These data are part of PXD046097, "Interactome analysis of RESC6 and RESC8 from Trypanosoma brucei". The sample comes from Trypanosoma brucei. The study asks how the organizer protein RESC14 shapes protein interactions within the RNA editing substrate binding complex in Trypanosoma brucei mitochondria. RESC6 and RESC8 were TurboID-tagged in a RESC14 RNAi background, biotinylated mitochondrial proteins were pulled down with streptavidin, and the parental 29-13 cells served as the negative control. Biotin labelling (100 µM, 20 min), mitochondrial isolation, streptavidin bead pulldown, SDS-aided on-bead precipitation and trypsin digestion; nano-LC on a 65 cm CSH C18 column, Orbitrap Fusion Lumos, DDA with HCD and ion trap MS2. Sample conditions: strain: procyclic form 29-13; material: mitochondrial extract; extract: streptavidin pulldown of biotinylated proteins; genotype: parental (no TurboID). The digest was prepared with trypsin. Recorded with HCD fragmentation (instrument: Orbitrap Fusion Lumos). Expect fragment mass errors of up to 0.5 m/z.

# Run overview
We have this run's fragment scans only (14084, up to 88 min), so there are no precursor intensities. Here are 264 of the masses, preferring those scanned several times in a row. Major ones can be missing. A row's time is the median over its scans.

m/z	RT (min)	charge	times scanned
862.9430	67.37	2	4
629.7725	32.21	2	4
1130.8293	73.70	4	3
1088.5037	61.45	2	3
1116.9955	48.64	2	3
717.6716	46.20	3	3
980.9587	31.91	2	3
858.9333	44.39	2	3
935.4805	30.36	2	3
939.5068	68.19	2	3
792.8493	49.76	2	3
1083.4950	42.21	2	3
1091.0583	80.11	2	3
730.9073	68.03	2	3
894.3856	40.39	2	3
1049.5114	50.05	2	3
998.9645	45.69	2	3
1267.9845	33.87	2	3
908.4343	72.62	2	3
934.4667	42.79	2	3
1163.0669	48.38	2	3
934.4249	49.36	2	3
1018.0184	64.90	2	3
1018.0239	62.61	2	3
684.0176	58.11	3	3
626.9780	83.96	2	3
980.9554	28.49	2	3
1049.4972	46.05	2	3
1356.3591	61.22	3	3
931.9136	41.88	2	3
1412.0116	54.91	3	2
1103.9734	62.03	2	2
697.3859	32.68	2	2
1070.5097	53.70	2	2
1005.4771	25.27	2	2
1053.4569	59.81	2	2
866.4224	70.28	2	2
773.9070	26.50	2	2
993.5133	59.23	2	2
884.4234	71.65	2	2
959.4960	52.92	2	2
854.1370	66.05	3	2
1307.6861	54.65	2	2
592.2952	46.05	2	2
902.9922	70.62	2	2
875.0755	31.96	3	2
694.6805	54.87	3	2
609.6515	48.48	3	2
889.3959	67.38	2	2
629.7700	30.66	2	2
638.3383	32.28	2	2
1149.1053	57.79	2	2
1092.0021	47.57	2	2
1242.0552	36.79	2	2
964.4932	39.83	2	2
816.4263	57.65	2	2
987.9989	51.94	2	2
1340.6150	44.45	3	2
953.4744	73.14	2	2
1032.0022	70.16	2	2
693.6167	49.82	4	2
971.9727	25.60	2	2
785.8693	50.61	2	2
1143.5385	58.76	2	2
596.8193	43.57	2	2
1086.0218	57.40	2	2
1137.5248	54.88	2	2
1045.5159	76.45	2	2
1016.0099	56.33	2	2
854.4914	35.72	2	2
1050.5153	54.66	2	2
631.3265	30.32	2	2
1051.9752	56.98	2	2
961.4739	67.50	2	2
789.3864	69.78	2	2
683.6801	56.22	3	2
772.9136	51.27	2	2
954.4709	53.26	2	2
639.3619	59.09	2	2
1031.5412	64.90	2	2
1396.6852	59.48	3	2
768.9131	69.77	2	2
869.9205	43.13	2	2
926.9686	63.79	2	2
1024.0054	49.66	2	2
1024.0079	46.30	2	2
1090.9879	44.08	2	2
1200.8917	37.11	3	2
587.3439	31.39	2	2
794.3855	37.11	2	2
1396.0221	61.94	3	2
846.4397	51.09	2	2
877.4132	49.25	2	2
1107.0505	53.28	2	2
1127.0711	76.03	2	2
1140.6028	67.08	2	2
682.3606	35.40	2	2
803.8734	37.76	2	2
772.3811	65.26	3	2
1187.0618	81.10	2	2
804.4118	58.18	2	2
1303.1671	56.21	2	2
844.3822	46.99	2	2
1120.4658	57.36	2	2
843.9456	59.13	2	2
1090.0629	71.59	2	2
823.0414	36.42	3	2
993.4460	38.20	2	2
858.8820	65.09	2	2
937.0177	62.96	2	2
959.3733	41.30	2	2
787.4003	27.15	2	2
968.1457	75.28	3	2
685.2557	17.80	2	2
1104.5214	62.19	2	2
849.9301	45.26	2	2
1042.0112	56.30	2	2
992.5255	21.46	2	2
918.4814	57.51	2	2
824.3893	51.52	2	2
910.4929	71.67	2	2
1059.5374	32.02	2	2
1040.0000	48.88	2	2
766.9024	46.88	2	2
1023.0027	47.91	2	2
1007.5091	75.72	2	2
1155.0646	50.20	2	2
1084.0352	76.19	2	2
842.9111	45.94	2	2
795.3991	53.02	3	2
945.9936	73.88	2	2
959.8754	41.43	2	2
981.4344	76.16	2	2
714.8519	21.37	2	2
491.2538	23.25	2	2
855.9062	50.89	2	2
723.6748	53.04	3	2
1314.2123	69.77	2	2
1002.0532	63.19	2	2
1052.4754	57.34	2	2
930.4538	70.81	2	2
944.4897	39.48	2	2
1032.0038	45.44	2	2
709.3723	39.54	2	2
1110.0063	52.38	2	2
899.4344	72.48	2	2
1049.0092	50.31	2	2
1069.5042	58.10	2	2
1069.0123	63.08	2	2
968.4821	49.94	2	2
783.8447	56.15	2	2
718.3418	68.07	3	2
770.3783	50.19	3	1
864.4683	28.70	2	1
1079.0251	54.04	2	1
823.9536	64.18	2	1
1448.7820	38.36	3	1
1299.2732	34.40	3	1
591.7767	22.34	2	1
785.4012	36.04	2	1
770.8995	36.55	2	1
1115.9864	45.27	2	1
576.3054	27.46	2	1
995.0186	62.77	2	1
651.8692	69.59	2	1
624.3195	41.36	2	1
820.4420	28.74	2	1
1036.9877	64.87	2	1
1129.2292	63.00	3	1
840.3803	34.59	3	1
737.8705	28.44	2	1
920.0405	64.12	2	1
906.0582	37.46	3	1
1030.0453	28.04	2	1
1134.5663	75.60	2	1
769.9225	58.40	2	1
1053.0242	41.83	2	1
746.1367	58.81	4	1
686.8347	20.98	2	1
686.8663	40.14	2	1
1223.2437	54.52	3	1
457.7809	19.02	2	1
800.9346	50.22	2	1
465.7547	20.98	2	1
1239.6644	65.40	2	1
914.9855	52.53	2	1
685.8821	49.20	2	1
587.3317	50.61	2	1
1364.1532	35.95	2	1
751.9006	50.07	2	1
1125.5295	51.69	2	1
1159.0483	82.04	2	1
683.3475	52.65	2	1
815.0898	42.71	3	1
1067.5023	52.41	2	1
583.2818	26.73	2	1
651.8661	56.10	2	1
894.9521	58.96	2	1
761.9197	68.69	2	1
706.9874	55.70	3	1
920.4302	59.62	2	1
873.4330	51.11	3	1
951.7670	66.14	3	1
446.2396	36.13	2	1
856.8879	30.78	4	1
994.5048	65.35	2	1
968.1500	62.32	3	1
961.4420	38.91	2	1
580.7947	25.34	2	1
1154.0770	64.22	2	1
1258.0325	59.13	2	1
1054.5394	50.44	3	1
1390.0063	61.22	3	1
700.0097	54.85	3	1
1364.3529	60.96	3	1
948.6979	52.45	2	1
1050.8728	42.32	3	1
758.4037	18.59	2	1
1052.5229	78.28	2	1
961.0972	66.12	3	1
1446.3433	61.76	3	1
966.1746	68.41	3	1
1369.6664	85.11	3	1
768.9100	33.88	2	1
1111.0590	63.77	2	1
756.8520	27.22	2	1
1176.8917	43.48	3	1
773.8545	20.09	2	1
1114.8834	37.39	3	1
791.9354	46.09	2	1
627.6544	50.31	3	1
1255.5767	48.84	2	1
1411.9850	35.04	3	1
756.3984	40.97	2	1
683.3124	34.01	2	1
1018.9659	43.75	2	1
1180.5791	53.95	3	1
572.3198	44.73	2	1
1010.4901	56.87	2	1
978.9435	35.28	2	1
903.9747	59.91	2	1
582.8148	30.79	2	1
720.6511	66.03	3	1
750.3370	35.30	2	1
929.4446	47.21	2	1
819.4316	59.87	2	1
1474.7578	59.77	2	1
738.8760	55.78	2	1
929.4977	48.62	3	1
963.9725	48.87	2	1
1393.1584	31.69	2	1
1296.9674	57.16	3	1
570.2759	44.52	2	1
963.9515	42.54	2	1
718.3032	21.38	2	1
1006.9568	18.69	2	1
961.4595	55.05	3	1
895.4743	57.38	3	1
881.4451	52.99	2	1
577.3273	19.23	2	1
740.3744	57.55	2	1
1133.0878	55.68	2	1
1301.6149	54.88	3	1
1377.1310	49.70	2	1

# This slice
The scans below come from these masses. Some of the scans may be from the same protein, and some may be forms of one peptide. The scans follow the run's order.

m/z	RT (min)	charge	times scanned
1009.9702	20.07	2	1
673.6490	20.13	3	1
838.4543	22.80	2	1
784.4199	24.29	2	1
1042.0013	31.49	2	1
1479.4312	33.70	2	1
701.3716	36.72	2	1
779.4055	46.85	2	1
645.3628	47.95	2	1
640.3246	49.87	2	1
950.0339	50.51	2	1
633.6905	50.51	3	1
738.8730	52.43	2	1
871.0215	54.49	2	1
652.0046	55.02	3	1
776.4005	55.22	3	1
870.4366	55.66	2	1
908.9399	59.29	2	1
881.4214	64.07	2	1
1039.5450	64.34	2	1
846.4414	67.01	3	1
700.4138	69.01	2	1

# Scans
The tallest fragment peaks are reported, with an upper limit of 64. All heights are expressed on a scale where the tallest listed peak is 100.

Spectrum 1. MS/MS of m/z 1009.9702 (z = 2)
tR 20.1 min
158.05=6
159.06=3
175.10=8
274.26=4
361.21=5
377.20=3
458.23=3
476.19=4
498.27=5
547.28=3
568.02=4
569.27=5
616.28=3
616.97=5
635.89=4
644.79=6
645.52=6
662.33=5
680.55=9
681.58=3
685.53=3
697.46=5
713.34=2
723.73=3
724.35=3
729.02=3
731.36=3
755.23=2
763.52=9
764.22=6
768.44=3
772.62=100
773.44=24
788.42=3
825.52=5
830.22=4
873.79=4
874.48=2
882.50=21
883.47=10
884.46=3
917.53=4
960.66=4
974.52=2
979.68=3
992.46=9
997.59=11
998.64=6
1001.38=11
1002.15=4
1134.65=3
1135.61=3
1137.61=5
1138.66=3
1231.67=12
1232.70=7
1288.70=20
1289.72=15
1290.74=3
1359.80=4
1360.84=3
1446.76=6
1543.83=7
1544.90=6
Peaks accounted for: 175.10 y1; 498.27 y4; 697.46 y7; 768.44 y8; 825.52 y9; 882.50 y10; 997.59 y11; 1134.65 y12; 568.02 y12++; 1231.67 y13; 1288.70 y14; 1359.80 y15; 680.55 y15++; 1446.76 y16; 1543.83 y17; 772.62 y17++; 960.66 y21++; 476.19 b5; 731.36 b8; 788.42 b9; 1137.61 b12; 979.68 y11-H2O; 763.52 y17-H2O++; 458.23 b5-H2O; 713.34 b8-H2O; 1001.38 p-H2O++; 883.47 y10 isotope; 998.64 y11 isotope; 1135.61 y12 isotope; 1138.66 b12 isotope; 1232.70 y13 isotope; 1289.72 y14 isotope; 1360.84 y15 isotope; 1544.90 y17 isotope
Sequence: VSSSDPSAGPHDGGAGAAHSVR
Probability: 99%

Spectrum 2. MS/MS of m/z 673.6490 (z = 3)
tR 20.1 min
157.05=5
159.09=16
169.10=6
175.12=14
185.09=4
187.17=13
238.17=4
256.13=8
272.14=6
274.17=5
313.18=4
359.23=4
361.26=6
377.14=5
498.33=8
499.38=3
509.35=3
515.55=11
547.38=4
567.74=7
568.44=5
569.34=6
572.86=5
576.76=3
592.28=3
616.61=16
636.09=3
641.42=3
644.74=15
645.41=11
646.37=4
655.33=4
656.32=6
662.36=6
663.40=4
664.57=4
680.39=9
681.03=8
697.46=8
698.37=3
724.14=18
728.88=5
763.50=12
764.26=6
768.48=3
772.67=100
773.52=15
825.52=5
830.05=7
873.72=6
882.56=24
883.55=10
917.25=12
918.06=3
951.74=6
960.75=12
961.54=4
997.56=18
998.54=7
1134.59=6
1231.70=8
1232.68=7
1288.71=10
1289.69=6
The same neutral mass as scan 1, in a different charge state and at about the same time. Shared peaks include scan 1's y9, y10, y11, y12, y13, y14, y17++ and y21++.
Peaks accounted for: 175.12 y1; 498.33 y4; 697.46 y7; 768.48 y8; 825.52 y9; 882.56 y10; 997.56 y11; 1134.59 y12; 1231.70 y13; 616.61 y13++; 1288.71 y14; 644.74 y14++; 724.14 y16++; 772.67 y17++; 515.55 y17+++; 917.25 y20++; 960.75 y21++; 187.17 b2; 763.50 y17-H2O++; 169.10 b2-H2O; 159.09 a2; 680.39 y15++ or y7-NH3; 698.37 y7 isotope; 883.55 y10 isotope; 998.54 y11 isotope; 1232.68 y13 isotope; 1289.69 y14 isotope
Sequence: VSSSDPSAGPHDGGAGAAHSVR
Probability: 99%

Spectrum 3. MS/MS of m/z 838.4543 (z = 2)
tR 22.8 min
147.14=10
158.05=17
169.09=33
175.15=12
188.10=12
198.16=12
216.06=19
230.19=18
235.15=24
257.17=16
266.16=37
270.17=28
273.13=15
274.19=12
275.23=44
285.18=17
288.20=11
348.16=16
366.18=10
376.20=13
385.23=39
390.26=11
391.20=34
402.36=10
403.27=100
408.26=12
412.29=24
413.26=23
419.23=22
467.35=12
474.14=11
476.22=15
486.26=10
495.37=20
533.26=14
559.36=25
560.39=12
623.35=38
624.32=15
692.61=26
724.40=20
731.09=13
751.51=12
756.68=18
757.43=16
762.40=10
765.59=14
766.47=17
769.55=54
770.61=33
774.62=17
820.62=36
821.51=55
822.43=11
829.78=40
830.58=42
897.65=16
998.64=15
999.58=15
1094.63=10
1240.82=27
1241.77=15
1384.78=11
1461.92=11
Peaks accounted for: 147.14 y1; 275.23 y2; 412.29 y3; 559.36 y4; 769.55 y6; 897.65 y7; 998.64 y8; 1240.82 y11; 731.09 y13++; 774.62 y14++; 216.06 b2; 273.13 b3; 257.17 y2-H2O; 751.51 y6-H2O; 198.16 b2-H2O; 419.23 b4-NH3; 476.22 b5-NH3; 533.26 b6-NH3; 762.40 b8-NH3; 1384.78 b13-NH3; 188.10 a2; 408.26 a4; 765.59 b14++ or y14-H2O++; 829.78 p-H2O++; 560.39 y4 isotope; 770.61 y6 isotope; 1241.77 y11 isotope
Sequence: QSGYGGQTKPIFHKK
Probability: 99%

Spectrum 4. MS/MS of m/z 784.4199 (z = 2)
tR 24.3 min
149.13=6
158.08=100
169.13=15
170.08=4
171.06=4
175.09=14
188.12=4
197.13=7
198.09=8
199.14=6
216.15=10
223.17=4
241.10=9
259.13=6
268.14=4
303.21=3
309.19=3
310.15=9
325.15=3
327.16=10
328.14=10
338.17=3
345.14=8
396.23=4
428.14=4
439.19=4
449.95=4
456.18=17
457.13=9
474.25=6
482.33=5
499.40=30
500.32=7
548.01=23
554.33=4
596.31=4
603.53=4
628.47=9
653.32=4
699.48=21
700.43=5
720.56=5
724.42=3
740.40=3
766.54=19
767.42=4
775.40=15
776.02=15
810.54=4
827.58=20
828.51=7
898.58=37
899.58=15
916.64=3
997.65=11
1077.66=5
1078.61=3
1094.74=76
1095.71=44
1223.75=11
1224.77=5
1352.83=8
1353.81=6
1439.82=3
Peaks accounted for: 175.09 y1; 303.21 y2; 499.40 y4; 628.47 y5; 699.48 y6; 827.58 y7; 898.58 y8; 449.95 y8++; 997.65 y9; 1094.74 y10; 548.01 y10++; 1223.75 y11; 1352.83 y12; 1439.82 y13; 720.56 y13++; 216.15 b2; 345.14 b3; 474.25 b4; 158.08 y1-NH3; 482.33 y4-NH3; 810.54 y7-NH3; 1077.66 y10-NH3; 198.09 b2-H2O; 327.16 b3-H2O; 328.14 b3-NH3; 456.18 b4-H2O; 554.33 b5-NH3; 653.32 b6-NH3; 724.42 b7-NH3; 188.12 a2; 775.40 p-H2O++; 500.32 y4 isotope; 700.43 y6 isotope; 828.51 y7 isotope; 899.58 y8 isotope; 1078.61 y10-NH3 isotope; 1095.71 y10 isotope; 1224.77 y11 isotope; 1353.81 y12 isotope
Sequence: QSEEPVAQAEPVKR
Probability: 90%

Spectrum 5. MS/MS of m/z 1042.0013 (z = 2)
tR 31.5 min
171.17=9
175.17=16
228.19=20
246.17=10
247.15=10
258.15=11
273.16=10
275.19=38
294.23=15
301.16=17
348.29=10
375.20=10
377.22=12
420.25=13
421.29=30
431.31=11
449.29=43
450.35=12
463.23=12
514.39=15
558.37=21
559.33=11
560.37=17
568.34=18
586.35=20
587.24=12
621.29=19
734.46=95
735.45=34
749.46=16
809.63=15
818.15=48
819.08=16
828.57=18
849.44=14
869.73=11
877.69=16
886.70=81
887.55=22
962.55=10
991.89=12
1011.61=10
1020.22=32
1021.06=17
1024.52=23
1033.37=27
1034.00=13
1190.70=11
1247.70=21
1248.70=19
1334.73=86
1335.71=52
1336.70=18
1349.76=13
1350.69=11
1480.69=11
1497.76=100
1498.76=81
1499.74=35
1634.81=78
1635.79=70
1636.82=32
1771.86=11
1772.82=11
Peaks accounted for: 175.17 y1; 463.23 y4; 621.29 y6; 734.46 y7; 849.44 y8; 962.55 y9; 1190.70 y11; 1247.70 y12; 1334.73 y13; 1497.76 y14; 1634.81 y15; 818.15 y15++; 1771.86 y16; 886.70 y16++; 449.29 b4; 586.35 b5; 749.46 b6; 1349.76 b12; 375.20 y3-NH3; 1480.69 y14-NH3; 294.23 b3-H2O; 431.31 b4-H2O; 568.34 b5-H2O; 171.17 a2; 421.29 a4; 558.37 a5; 1033.37 p-H2O++; 450.35 b4 isotope; 735.45 y7 isotope; 1248.70 y12 isotope; 1335.71 y13 isotope; 1350.69 b12 isotope; 1498.76 y14 isotope; 1635.79 y15 isotope; 1772.82 y16 isotope
Sequence: TPIHHYSGNNLDLGTAC[Carbamidomethyl]GR
Probability: 99%

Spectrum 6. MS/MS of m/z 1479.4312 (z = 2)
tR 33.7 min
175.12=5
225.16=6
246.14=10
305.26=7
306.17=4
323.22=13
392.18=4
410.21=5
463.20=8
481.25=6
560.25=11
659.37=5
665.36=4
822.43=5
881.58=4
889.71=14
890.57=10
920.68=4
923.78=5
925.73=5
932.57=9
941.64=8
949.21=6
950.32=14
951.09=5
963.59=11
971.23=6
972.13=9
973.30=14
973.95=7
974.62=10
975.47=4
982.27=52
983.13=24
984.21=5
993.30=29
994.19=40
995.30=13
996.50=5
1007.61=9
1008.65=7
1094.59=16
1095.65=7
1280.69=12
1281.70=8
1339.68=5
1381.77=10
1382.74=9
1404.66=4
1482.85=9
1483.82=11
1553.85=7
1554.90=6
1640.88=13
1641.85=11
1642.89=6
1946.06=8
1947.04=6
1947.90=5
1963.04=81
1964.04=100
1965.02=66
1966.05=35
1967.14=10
Peaks accounted for: none made
Sequence: no reliable match

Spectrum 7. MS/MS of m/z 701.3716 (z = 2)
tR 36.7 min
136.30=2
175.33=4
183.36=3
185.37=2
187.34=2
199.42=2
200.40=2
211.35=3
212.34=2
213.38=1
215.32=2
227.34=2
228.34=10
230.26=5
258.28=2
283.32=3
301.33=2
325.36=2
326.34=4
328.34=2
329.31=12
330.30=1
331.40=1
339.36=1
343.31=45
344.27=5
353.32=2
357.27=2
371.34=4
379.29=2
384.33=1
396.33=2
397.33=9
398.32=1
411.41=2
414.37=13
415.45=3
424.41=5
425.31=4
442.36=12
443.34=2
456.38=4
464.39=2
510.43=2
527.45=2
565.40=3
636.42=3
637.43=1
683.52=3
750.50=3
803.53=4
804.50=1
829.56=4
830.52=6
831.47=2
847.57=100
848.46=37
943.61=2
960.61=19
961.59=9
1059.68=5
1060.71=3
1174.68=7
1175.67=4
Peaks accounted for: 175.33 y1; 464.39 y4; 565.40 y5; 636.42 y6; 750.50 y7; 847.57 y8; 960.61 y9; 1059.68 y10; 1174.68 y11; 228.34 b2; 343.31 b3; 442.36 b4; 829.56 y8-H2O; 830.52 y8-NH3; 211.35 b2-NH3; 325.36 b3-H2O; 326.34 b3-NH3; 414.37 a4; 527.45 a5; 443.34 b4 isotope; 637.43 y6 isotope; 831.47 y8-NH3 isotope; 848.46 y8 isotope; 961.59 y9 isotope; 1060.71 y10 isotope; 1175.67 y11 isotope
Sequence: LNDVIPNATTTSR
Probability: 99%

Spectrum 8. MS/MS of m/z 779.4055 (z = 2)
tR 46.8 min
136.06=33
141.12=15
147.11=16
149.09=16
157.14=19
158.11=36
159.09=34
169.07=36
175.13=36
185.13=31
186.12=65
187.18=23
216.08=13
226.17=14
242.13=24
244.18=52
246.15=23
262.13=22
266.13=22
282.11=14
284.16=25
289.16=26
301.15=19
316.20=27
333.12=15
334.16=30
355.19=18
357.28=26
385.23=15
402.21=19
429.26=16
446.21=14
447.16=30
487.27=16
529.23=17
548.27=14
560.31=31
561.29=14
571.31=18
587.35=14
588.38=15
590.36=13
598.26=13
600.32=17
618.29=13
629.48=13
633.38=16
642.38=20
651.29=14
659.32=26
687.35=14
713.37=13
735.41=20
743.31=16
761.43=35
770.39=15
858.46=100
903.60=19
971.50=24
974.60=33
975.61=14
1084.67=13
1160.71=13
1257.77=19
Peaks accounted for: 147.11 y1; 244.18 y2; 357.28 y3; 571.31 y5; 642.38 y6; 903.60 y8; 974.60 y9; 1160.71 y11; 1257.77 y12; 629.48 y12++; 186.12 b2; 301.15 b3; 226.17 y2-H2O; 169.07 b2-NH3; 284.16 b3-NH3; 158.11 a2; 770.39 p-H2O++; 975.61 y9 isotope
Sequence: NADPSVATC[Carbamidomethyl]ATLLPK
Probability: 99%

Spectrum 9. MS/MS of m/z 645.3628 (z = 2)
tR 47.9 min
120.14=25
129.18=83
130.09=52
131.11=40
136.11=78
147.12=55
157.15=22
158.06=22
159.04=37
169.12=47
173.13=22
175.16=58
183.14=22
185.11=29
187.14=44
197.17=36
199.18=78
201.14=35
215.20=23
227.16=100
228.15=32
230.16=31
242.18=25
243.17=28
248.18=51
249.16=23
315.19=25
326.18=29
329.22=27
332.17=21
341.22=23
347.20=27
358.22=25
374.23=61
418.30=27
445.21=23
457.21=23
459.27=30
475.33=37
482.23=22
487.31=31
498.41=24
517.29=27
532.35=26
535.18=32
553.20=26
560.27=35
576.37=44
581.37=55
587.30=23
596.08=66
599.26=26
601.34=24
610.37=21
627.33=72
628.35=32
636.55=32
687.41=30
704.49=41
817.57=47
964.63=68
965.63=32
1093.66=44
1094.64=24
Peaks accounted for: 147.12 y1; 248.18 y2; 347.20 y3; 418.30 y4; 475.33 y5; 576.37 y6; 704.49 y7; 817.57 y8; 964.63 y9; 1093.66 y10; 596.08 y11++; 197.17 b2; 326.18 b3; 129.18 y1-H2O; 329.22 y3-H2O; 687.41 y7-NH3; 169.12 a2; 445.21 a4; 636.55 p-H2O++; 120.14 immonium F; 965.63 y9 isotope; 1094.64 y10 isotope
Sequence: VPEFLQTGAVTK
Probability: 99%

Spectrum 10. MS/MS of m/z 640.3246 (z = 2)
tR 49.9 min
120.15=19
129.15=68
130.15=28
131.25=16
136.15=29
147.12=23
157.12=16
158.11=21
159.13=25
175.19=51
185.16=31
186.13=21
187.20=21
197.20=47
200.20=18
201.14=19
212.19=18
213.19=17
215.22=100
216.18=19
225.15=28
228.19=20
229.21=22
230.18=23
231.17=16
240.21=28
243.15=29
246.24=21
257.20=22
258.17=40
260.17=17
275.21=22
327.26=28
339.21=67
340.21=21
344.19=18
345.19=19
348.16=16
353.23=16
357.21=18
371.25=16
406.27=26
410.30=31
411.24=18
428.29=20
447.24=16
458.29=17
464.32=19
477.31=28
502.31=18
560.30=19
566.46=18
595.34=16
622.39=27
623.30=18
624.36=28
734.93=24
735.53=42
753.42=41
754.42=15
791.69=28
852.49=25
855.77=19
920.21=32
Peaks accounted for: 147.12 y1; 275.21 y2; 406.27 y3; 477.31 y4; 624.36 y5; 753.42 y6; 852.49 y7; 243.15 b2; 357.21 b3; 428.29 b4; 129.15 y1-H2O; 257.20 y2-H2O; 258.17 y2-NH3; 225.15 b2-H2O; 339.21 b3-H2O; 410.30 b4-H2O; 215.22 a2; 120.15 immonium F; 754.42 y6 isotope
Sequence: ELNAVEFAMQK
Probability: 99%

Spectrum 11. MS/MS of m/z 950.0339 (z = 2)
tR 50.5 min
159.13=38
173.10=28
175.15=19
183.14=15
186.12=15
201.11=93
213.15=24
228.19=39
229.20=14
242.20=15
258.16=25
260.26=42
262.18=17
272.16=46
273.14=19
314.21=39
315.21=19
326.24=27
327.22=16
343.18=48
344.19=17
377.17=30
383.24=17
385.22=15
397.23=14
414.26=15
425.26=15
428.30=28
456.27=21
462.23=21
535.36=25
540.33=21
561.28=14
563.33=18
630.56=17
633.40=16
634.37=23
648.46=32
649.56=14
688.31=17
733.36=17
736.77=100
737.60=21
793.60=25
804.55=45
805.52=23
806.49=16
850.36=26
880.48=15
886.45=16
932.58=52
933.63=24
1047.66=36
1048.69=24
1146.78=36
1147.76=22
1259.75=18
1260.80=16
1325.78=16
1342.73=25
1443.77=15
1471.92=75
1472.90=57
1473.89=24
Peaks accounted for: 260.26 y2; 561.28 y5; 648.46 y6; 804.55 y8; 932.58 y9; 1047.66 y10; 1146.78 y11; 1259.75 y12; 630.56 y12++; 1471.92 y14; 736.77 y14++; 793.60 y15++; 201.11 b2; 314.21 b3; 428.30 b4; 242.20 y2-H2O; 183.14 b2-H2O; 173.10 a2; 649.56 y6 isotope; 805.52 y8 isotope; 933.63 y9 isotope; 1048.69 y10 isotope; 1147.76 y11 isotope; 1260.80 y12 isotope; 1472.90 y14 isotope
Sequence: AELNPDLVDKGVSTSILK
Probability: 99%

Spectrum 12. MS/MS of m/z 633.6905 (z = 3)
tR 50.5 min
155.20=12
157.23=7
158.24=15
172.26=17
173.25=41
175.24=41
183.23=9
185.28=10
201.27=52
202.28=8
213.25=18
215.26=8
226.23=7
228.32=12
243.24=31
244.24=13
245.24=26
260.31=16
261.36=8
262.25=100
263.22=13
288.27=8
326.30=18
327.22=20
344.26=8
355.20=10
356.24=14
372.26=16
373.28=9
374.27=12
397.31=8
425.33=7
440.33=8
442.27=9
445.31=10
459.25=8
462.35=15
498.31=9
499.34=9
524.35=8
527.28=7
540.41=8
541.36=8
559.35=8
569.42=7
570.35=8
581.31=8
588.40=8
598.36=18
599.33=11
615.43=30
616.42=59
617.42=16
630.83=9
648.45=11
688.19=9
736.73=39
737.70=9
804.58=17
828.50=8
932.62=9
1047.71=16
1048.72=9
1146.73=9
Same neutral mass as scan 11, in a different charge state and at about the same time. Recurring here: scan 11's y2, y6, y8, y9, y10, y11, y12++ and y14++.
Peaks accounted for: 260.31 y2; 648.45 y6; 804.58 y8; 932.62 y9; 1047.71 y10; 524.35 y10++; 1146.73 y11; 630.83 y12++; 688.19 y13++; 459.25 y13+++; 736.73 y14++; 201.27 b2; 243.24 y2-NH3; 183.23 b2-H2O; 173.25 a2; 1048.72 y10 isotope
Sequence: AELNPDLVDKGVSTSILK
Probability: 99%

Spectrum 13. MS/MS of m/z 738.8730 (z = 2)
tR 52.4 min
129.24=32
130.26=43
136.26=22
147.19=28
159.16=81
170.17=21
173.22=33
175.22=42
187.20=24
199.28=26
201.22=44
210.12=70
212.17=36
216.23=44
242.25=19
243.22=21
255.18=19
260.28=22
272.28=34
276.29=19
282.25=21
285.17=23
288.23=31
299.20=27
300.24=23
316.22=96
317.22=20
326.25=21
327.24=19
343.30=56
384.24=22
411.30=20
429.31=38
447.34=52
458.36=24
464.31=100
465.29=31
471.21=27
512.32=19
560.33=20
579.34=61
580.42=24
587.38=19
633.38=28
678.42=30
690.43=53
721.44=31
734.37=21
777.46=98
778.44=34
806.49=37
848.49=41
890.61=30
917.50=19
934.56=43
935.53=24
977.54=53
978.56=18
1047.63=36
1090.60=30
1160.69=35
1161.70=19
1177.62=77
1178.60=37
Peaks accounted for: 175.22 y1; 343.30 y3; 458.36 y4; 587.38 y5; 734.37 y6; 848.49 y7; 977.54 y8; 1090.60 y9; 1177.62 y10; 201.22 b2; 300.24 b3; 890.61 b8; 255.18 y2-NH3; 326.25 y3-NH3; 282.25 b3-H2O; 173.22 a2; 272.28 y2 or a3; 978.56 y8 isotope; 1178.60 y10 isotope
Sequence: ISVSLENFEDAPR
Probability: 99%

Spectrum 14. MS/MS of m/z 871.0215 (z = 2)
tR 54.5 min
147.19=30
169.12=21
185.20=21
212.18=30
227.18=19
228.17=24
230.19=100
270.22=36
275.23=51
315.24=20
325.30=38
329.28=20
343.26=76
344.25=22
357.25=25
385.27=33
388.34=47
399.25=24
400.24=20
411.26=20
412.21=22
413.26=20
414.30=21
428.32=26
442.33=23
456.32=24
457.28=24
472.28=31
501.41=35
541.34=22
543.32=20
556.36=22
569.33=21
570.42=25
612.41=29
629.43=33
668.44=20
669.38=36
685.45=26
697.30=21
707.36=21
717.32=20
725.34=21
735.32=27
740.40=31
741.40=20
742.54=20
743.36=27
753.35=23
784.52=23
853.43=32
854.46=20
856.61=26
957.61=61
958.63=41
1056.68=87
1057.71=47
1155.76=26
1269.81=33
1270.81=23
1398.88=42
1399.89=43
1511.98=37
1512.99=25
Peaks accounted for: 147.19 y1; 275.23 y3; 388.34 y4; 501.41 y5; 629.43 y6; 742.54 y7; 856.61 y8; 957.61 y9; 1056.68 y10; 1155.76 y11; 1269.81 y12; 1398.88 y13; 1511.98 y14; 230.19 b2; 343.26 b3; 472.28 b4; 685.45 b6; 784.52 b7; 612.41 y6-NH3; 212.18 b2-H2O; 325.30 b3-H2O; 569.33 b5-NH3; 668.44 b6-NH3; 315.24 a3; 958.63 y9 isotope; 1057.71 y10 isotope; 1270.81 y12 isotope; 1399.89 y13 isotope; 1512.99 y14 isotope
Sequence: TKIENVVTNLQLLGAK
Probability: 99%

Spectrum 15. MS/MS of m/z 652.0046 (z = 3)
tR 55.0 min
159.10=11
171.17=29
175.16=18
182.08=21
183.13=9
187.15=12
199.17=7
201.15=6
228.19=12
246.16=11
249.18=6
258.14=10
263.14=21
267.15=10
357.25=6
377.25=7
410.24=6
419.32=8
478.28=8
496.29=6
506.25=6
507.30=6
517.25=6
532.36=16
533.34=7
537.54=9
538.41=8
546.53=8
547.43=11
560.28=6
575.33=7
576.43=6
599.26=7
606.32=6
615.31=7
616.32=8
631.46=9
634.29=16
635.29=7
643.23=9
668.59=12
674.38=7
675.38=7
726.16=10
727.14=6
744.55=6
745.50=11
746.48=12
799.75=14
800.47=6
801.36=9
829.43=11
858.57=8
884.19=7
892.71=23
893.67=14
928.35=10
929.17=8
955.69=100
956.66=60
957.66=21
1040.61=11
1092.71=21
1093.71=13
Peaks accounted for: 175.16 y1; 419.32 y3; 532.36 y4; 631.46 y5; 744.55 y6; 858.57 y7; 955.69 y8; 1092.71 y9; 668.59 y11++; 726.16 y12++; 799.75 y13++; 892.71 y15++; 928.35 y16++; 171.17 b2; 228.19 b3; 357.25 b4; 533.34 y4 isotope; 956.66 y8 isotope; 1093.71 y9 isotope
Sequence: VAGEFDNEHPNLVLMIR
Probability: 99%

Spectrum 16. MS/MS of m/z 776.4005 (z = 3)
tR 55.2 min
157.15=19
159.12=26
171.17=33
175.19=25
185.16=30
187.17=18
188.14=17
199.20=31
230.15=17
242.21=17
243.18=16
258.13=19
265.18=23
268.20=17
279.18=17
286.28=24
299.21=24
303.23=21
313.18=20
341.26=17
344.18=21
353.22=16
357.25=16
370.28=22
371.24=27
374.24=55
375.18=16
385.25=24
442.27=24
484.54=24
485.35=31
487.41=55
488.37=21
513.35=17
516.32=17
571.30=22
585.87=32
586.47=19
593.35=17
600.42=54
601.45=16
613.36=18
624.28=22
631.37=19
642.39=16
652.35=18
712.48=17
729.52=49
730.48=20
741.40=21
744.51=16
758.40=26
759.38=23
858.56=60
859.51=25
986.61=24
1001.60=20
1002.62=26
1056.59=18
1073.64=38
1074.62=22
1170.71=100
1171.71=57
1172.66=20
Peaks accounted for: 175.19 y1; 303.23 y2; 374.24 y3; 487.41 y4; 600.42 y5; 729.52 y6; 858.56 y7; 986.61 y8; 1073.64 y9; 1170.71 y10; 585.87 y10++; 242.21 b3; 299.21 b4; 513.35 b6; 741.40 b8; 157.15 y1-H2O; 357.25 y3-NH3; 712.48 y6-NH3; 1056.59 y9-NH3; 370.28 a5; 485.35 a6; 375.18 y3 isotope; 488.37 y4 isotope; 601.45 y5 isotope; 730.48 y6 isotope; 859.51 y7 isotope; 1074.62 y9 isotope; 1171.71 y10 isotope
Sequence: GALGVDVESSLEPSQEEIIAQR
Probability: 98%

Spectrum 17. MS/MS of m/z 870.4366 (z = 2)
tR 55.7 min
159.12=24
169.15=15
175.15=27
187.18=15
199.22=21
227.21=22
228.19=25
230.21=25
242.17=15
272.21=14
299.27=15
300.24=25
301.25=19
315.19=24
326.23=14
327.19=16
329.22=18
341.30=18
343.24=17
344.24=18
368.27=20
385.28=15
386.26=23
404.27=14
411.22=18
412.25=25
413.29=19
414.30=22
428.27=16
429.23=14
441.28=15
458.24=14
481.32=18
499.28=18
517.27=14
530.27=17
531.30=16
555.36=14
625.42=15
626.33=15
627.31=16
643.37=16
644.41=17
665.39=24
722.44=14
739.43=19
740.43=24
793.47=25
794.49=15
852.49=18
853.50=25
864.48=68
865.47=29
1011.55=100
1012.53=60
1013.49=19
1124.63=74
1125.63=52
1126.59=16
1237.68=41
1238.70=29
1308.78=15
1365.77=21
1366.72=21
Peaks accounted for: 175.15 y1; 665.39 y5; 793.47 y6; 864.48 y7; 1011.55 y8; 1124.63 y9; 1237.68 y10; 1308.78 y11; 1365.77 y12; 187.18 b2; 169.15 b2-H2O; 414.30 b5-H2O; 159.12 a2; 404.27 a5; 794.49 y6 isotope; 865.47 y7 isotope; 1012.53 y8 isotope; 1125.63 y9 isotope; 1238.70 y10 isotope
Sequence: VSSTGALLFAQC[Carbamidomethyl]MAQR
Probability: 99%

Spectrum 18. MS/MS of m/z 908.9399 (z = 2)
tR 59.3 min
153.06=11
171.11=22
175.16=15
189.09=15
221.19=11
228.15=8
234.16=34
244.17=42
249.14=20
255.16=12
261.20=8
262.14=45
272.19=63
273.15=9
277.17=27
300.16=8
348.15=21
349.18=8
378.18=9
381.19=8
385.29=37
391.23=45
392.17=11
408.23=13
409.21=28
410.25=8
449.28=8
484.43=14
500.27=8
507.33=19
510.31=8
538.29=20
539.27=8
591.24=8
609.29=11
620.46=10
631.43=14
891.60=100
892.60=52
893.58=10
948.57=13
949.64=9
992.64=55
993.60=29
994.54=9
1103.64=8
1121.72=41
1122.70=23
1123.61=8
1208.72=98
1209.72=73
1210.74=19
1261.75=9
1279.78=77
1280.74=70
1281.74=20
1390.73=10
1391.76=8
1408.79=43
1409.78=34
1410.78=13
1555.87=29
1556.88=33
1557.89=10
Peaks accounted for: 175.16 y1; 272.19 y2; 385.29 y3; 484.43 y4; 631.43 y5; 891.60 y7; 992.64 y8; 1121.72 y9; 1208.72 y10; 1279.78 y11; 1408.79 y12; 1555.87 y13; 262.14 b2; 409.21 b3; 538.29 b4; 609.29 b5; 255.16 y2-NH3; 1103.64 y9-H2O; 1261.75 y11-H2O; 1390.73 y12-H2O; 244.17 b2-H2O; 391.23 b3-H2O; 591.24 b5-H2O; 234.16 a2; 381.19 a3; 510.31 a4; 392.17 b3-H2O isotope; 410.25 b3 isotope; 539.27 b4 isotope; 892.60 y7 isotope; 993.60 y8 isotope; 1122.70 y9 isotope; 1209.72 y10 isotope; 1280.74 y11 isotope; 1409.78 y12 isotope; 1556.88 y13 isotope
Sequence: C[Carbamidomethyl]TFEASETPYFVIPR
Probability: 99%

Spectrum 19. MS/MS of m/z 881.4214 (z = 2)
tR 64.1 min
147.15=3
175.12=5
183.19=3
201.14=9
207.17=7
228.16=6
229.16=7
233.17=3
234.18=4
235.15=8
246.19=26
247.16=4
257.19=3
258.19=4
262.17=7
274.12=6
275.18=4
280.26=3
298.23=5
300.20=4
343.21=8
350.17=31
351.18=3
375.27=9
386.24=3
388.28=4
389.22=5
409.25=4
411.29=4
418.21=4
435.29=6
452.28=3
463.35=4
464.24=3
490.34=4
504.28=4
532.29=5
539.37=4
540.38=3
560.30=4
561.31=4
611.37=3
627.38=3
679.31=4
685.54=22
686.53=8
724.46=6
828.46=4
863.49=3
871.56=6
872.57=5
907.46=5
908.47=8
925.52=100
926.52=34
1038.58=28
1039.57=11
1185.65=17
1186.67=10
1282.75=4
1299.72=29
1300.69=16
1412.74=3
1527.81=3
Peaks accounted for: 175.12 y1; 262.17 y2; 409.25 y3; 627.38 y5; 828.46 y7; 925.52 y8; 1038.58 y9; 1185.65 y10; 1299.72 y11; 1412.74 y12; 1527.81 y13; 235.15 b2; 350.17 b3; 907.46 y8-H2O; 908.47 y8-NH3; 1282.75 y11-NH3; 560.30 b5-NH3; 207.17 a2; 435.29 a4; 351.18 b3 isotope; 926.52 y8 isotope; 1039.57 y9 isotope; 1186.67 y10 isotope; 1300.69 y11 isotope
Sequence: YADINFLPSNSMFSR
Probability: 99%

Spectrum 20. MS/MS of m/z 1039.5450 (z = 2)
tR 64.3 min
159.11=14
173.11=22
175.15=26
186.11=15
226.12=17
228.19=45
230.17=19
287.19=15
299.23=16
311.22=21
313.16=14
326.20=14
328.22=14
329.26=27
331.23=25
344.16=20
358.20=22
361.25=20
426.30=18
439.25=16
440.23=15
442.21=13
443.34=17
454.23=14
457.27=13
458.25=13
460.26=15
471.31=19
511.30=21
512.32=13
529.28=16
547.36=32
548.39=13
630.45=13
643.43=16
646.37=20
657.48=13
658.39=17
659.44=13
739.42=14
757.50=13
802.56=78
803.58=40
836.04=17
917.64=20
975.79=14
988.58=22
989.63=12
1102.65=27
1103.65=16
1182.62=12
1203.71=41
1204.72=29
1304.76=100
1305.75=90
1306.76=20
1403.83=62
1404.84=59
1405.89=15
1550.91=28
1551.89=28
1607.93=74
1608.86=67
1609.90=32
Peaks accounted for: 175.15 y1; 361.25 y2; 460.26 y3; 547.36 y4; 646.37 y5; 802.56 y7; 917.64 y8; 988.58 y9; 1102.65 y10; 1203.71 y11; 1304.76 y12; 1403.83 y13; 1550.91 y14; 1607.93 y15; 173.11 b2; 358.20 b4; 471.31 b5; 344.16 y2-NH3; 529.28 y4-H2O; 226.12 b3-H2O; 454.23 b5-NH3; 511.30 b6-NH3; 657.48 b7-H2O; 658.39 b7-NH3; 757.50 b8-NH3; 443.34 a5 or y3-NH3; 159.11 immonium W; 548.39 y4 isotope; 803.58 y7 isotope; 989.63 y9 isotope; 1103.65 y10 isotope; 1204.72 y11 isotope; 1305.75 y12 isotope; 1404.84 y13 isotope; 1551.89 y14 isotope; 1608.86 y15 isotope
Sequence: ATANLGFVTTNADGVVSVWR
Probability: 99%

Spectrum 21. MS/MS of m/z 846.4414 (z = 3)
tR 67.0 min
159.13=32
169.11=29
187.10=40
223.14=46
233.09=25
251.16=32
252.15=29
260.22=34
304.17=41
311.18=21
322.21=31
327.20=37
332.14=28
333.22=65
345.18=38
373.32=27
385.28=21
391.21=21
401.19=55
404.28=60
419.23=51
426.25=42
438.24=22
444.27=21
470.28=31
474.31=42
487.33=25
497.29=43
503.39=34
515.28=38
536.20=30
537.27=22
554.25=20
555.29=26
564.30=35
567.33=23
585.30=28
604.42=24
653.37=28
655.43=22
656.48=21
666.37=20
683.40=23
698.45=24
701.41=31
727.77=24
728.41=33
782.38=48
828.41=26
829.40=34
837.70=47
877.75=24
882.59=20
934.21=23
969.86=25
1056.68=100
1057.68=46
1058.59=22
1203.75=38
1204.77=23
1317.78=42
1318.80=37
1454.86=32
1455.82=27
Peaks accounted for: 260.22 y2; 373.32 y3; 474.31 y4; 701.41 y6; 1056.68 y9; 1203.75 y10; 1317.78 y11; 1454.86 y12; 727.77 y12++; 877.75 y15++; 934.21 y16++; 969.86 y17++; 187.10 b2; 683.40 y6-H2O; 169.11 b2-H2O; 332.14 b3-H2O; 419.23 b4-H2O; 653.37 b6-H2O; 159.13 a2; 322.21 a3; 1057.68 y9 isotope; 1318.80 y11 isotope; 1455.82 y12 isotope
Sequence: EGYSYALLSVHNFPEENITLLK
Probability: 99%

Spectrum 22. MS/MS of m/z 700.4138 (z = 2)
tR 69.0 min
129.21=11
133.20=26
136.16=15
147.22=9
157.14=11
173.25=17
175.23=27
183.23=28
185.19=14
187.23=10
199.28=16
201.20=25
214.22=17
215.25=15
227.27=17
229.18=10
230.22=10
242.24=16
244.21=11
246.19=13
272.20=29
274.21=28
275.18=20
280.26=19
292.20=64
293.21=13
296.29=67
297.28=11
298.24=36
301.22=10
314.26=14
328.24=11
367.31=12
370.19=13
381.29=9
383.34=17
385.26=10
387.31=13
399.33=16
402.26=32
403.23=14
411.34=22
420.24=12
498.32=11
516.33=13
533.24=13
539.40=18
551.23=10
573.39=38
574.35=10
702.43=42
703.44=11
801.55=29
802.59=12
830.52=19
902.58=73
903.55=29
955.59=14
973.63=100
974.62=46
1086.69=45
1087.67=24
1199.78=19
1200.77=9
Peaks accounted for: 175.23 y1; 274.21 y2; 387.31 y3; 516.33 y4; 573.39 y5; 702.43 y6; 801.55 y7; 902.58 y8; 973.63 y9; 1086.69 y10; 1199.78 y11; 201.20 b2; 314.26 b3; 498.32 b5; 157.14 y1-H2O; 955.59 y9-H2O; 183.23 b2-H2O; 296.29 b3-H2O; 173.25 a2; 399.33 a4; 574.35 y5 isotope; 703.44 y6 isotope; 802.59 y7 isotope; 903.55 y8 isotope; 974.62 y9 isotope; 1087.67 y10 isotope; 1200.77 y11 isotope
Sequence: VTLLATVEGELVR
Probability: 99%

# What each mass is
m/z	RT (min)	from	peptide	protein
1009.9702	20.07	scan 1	VSSSDPSAGPHDGGAGAAHSVR	Tb05.1P6.770
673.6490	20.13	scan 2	VSSSDPSAGPHDGGAGAAHSVR	Tb05.1P6.770
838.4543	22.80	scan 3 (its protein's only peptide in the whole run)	QSGYGGQTKPIFHKK	RPL44 (rests on one peptide)
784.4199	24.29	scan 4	QSEEPVAQAEPVKR	Archaic translocase outer mitochondrial membrane 40 (Q38E31)
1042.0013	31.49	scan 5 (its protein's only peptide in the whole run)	TPIHHYSGNNLDLGTAC[Carbamidomethyl]GR	RPL30 (rests on one peptide)
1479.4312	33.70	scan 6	unlabelled	-
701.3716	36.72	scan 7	LNDVIPNATTTSR	Paraflagellar rod component (Q389K9)
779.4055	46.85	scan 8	NADPSVATC[Carbamidomethyl]ATLLPK	Tb05.1P6.770
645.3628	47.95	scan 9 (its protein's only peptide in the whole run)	VPEFLQTGAVTK	Tb08.29O9.270 (rests on one peptide)
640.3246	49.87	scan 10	ELNAVEFAMQK	Enkurin domain-containing protein (Q385T0)
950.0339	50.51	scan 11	AELNPDLVDKGVSTSILK	Dynein intermediate chain, putative (Q385R8)
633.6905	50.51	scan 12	AELNPDLVDKGVSTSILK	Dynein intermediate chain, putative (Q385R8)
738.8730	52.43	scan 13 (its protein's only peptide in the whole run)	ISVSLENFEDAPR	Uncharacterized protein (Q38EP6) (rests on one peptide)
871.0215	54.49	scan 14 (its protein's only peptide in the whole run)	TKIENVVTNLQLLGAK	Tb08.29H22.780 (rests on one peptide)
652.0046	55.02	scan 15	VAGEFDNEHPNLVLMIR	Tb04.1D20.740
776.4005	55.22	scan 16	GALGVDVESSLEPSQEEIIAQR	Archaic translocase outer mitochondrial membrane 40 (Q38E31)
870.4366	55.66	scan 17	VSSTGALLFAQC[Carbamidomethyl]MAQR	Archaic translocase outer mitochondrial membrane 40 (Q38E31)
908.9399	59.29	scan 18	C[Carbamidomethyl]TFEASETPYFVIPR	Tb04.1D20.740
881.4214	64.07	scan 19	YADINFLPSNSMFSR	Tb04.1D20.740
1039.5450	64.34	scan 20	ATANLGFVTTNADGVVSVWR	Tb05.1P6.770
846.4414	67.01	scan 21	EGYSYALLSVHNFPEENITLLK	Tb04.1D20.740
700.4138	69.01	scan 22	VTLLATVEGELVR	Tb07.5F10.810

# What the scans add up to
- Scans 1, 2, 8 and 20: 3 peptides of Uncharacterized protein (Tb05.1P6.770, Q57ZP7). These scans cover residues 99-113, 129-150 and 231-250 of its 467 residues.
- Scans 4, 16 and 17: 3 peptides of Archaic translocase outer mitochondrial membrane 40 (Tb09.211.1240, Q38E31). These scans cover residues 10-45 and 150-165 of its 351 residues.
- Scans 15, 18, 19 and 21: 4 peptides of Cytoskeleton-associated protein CAP5.5, putative (Tb04.1D20.740, Q57XZ9). These scans cover residues 213-227, 435-456, 528-544 and 616-630 of its 853 residues.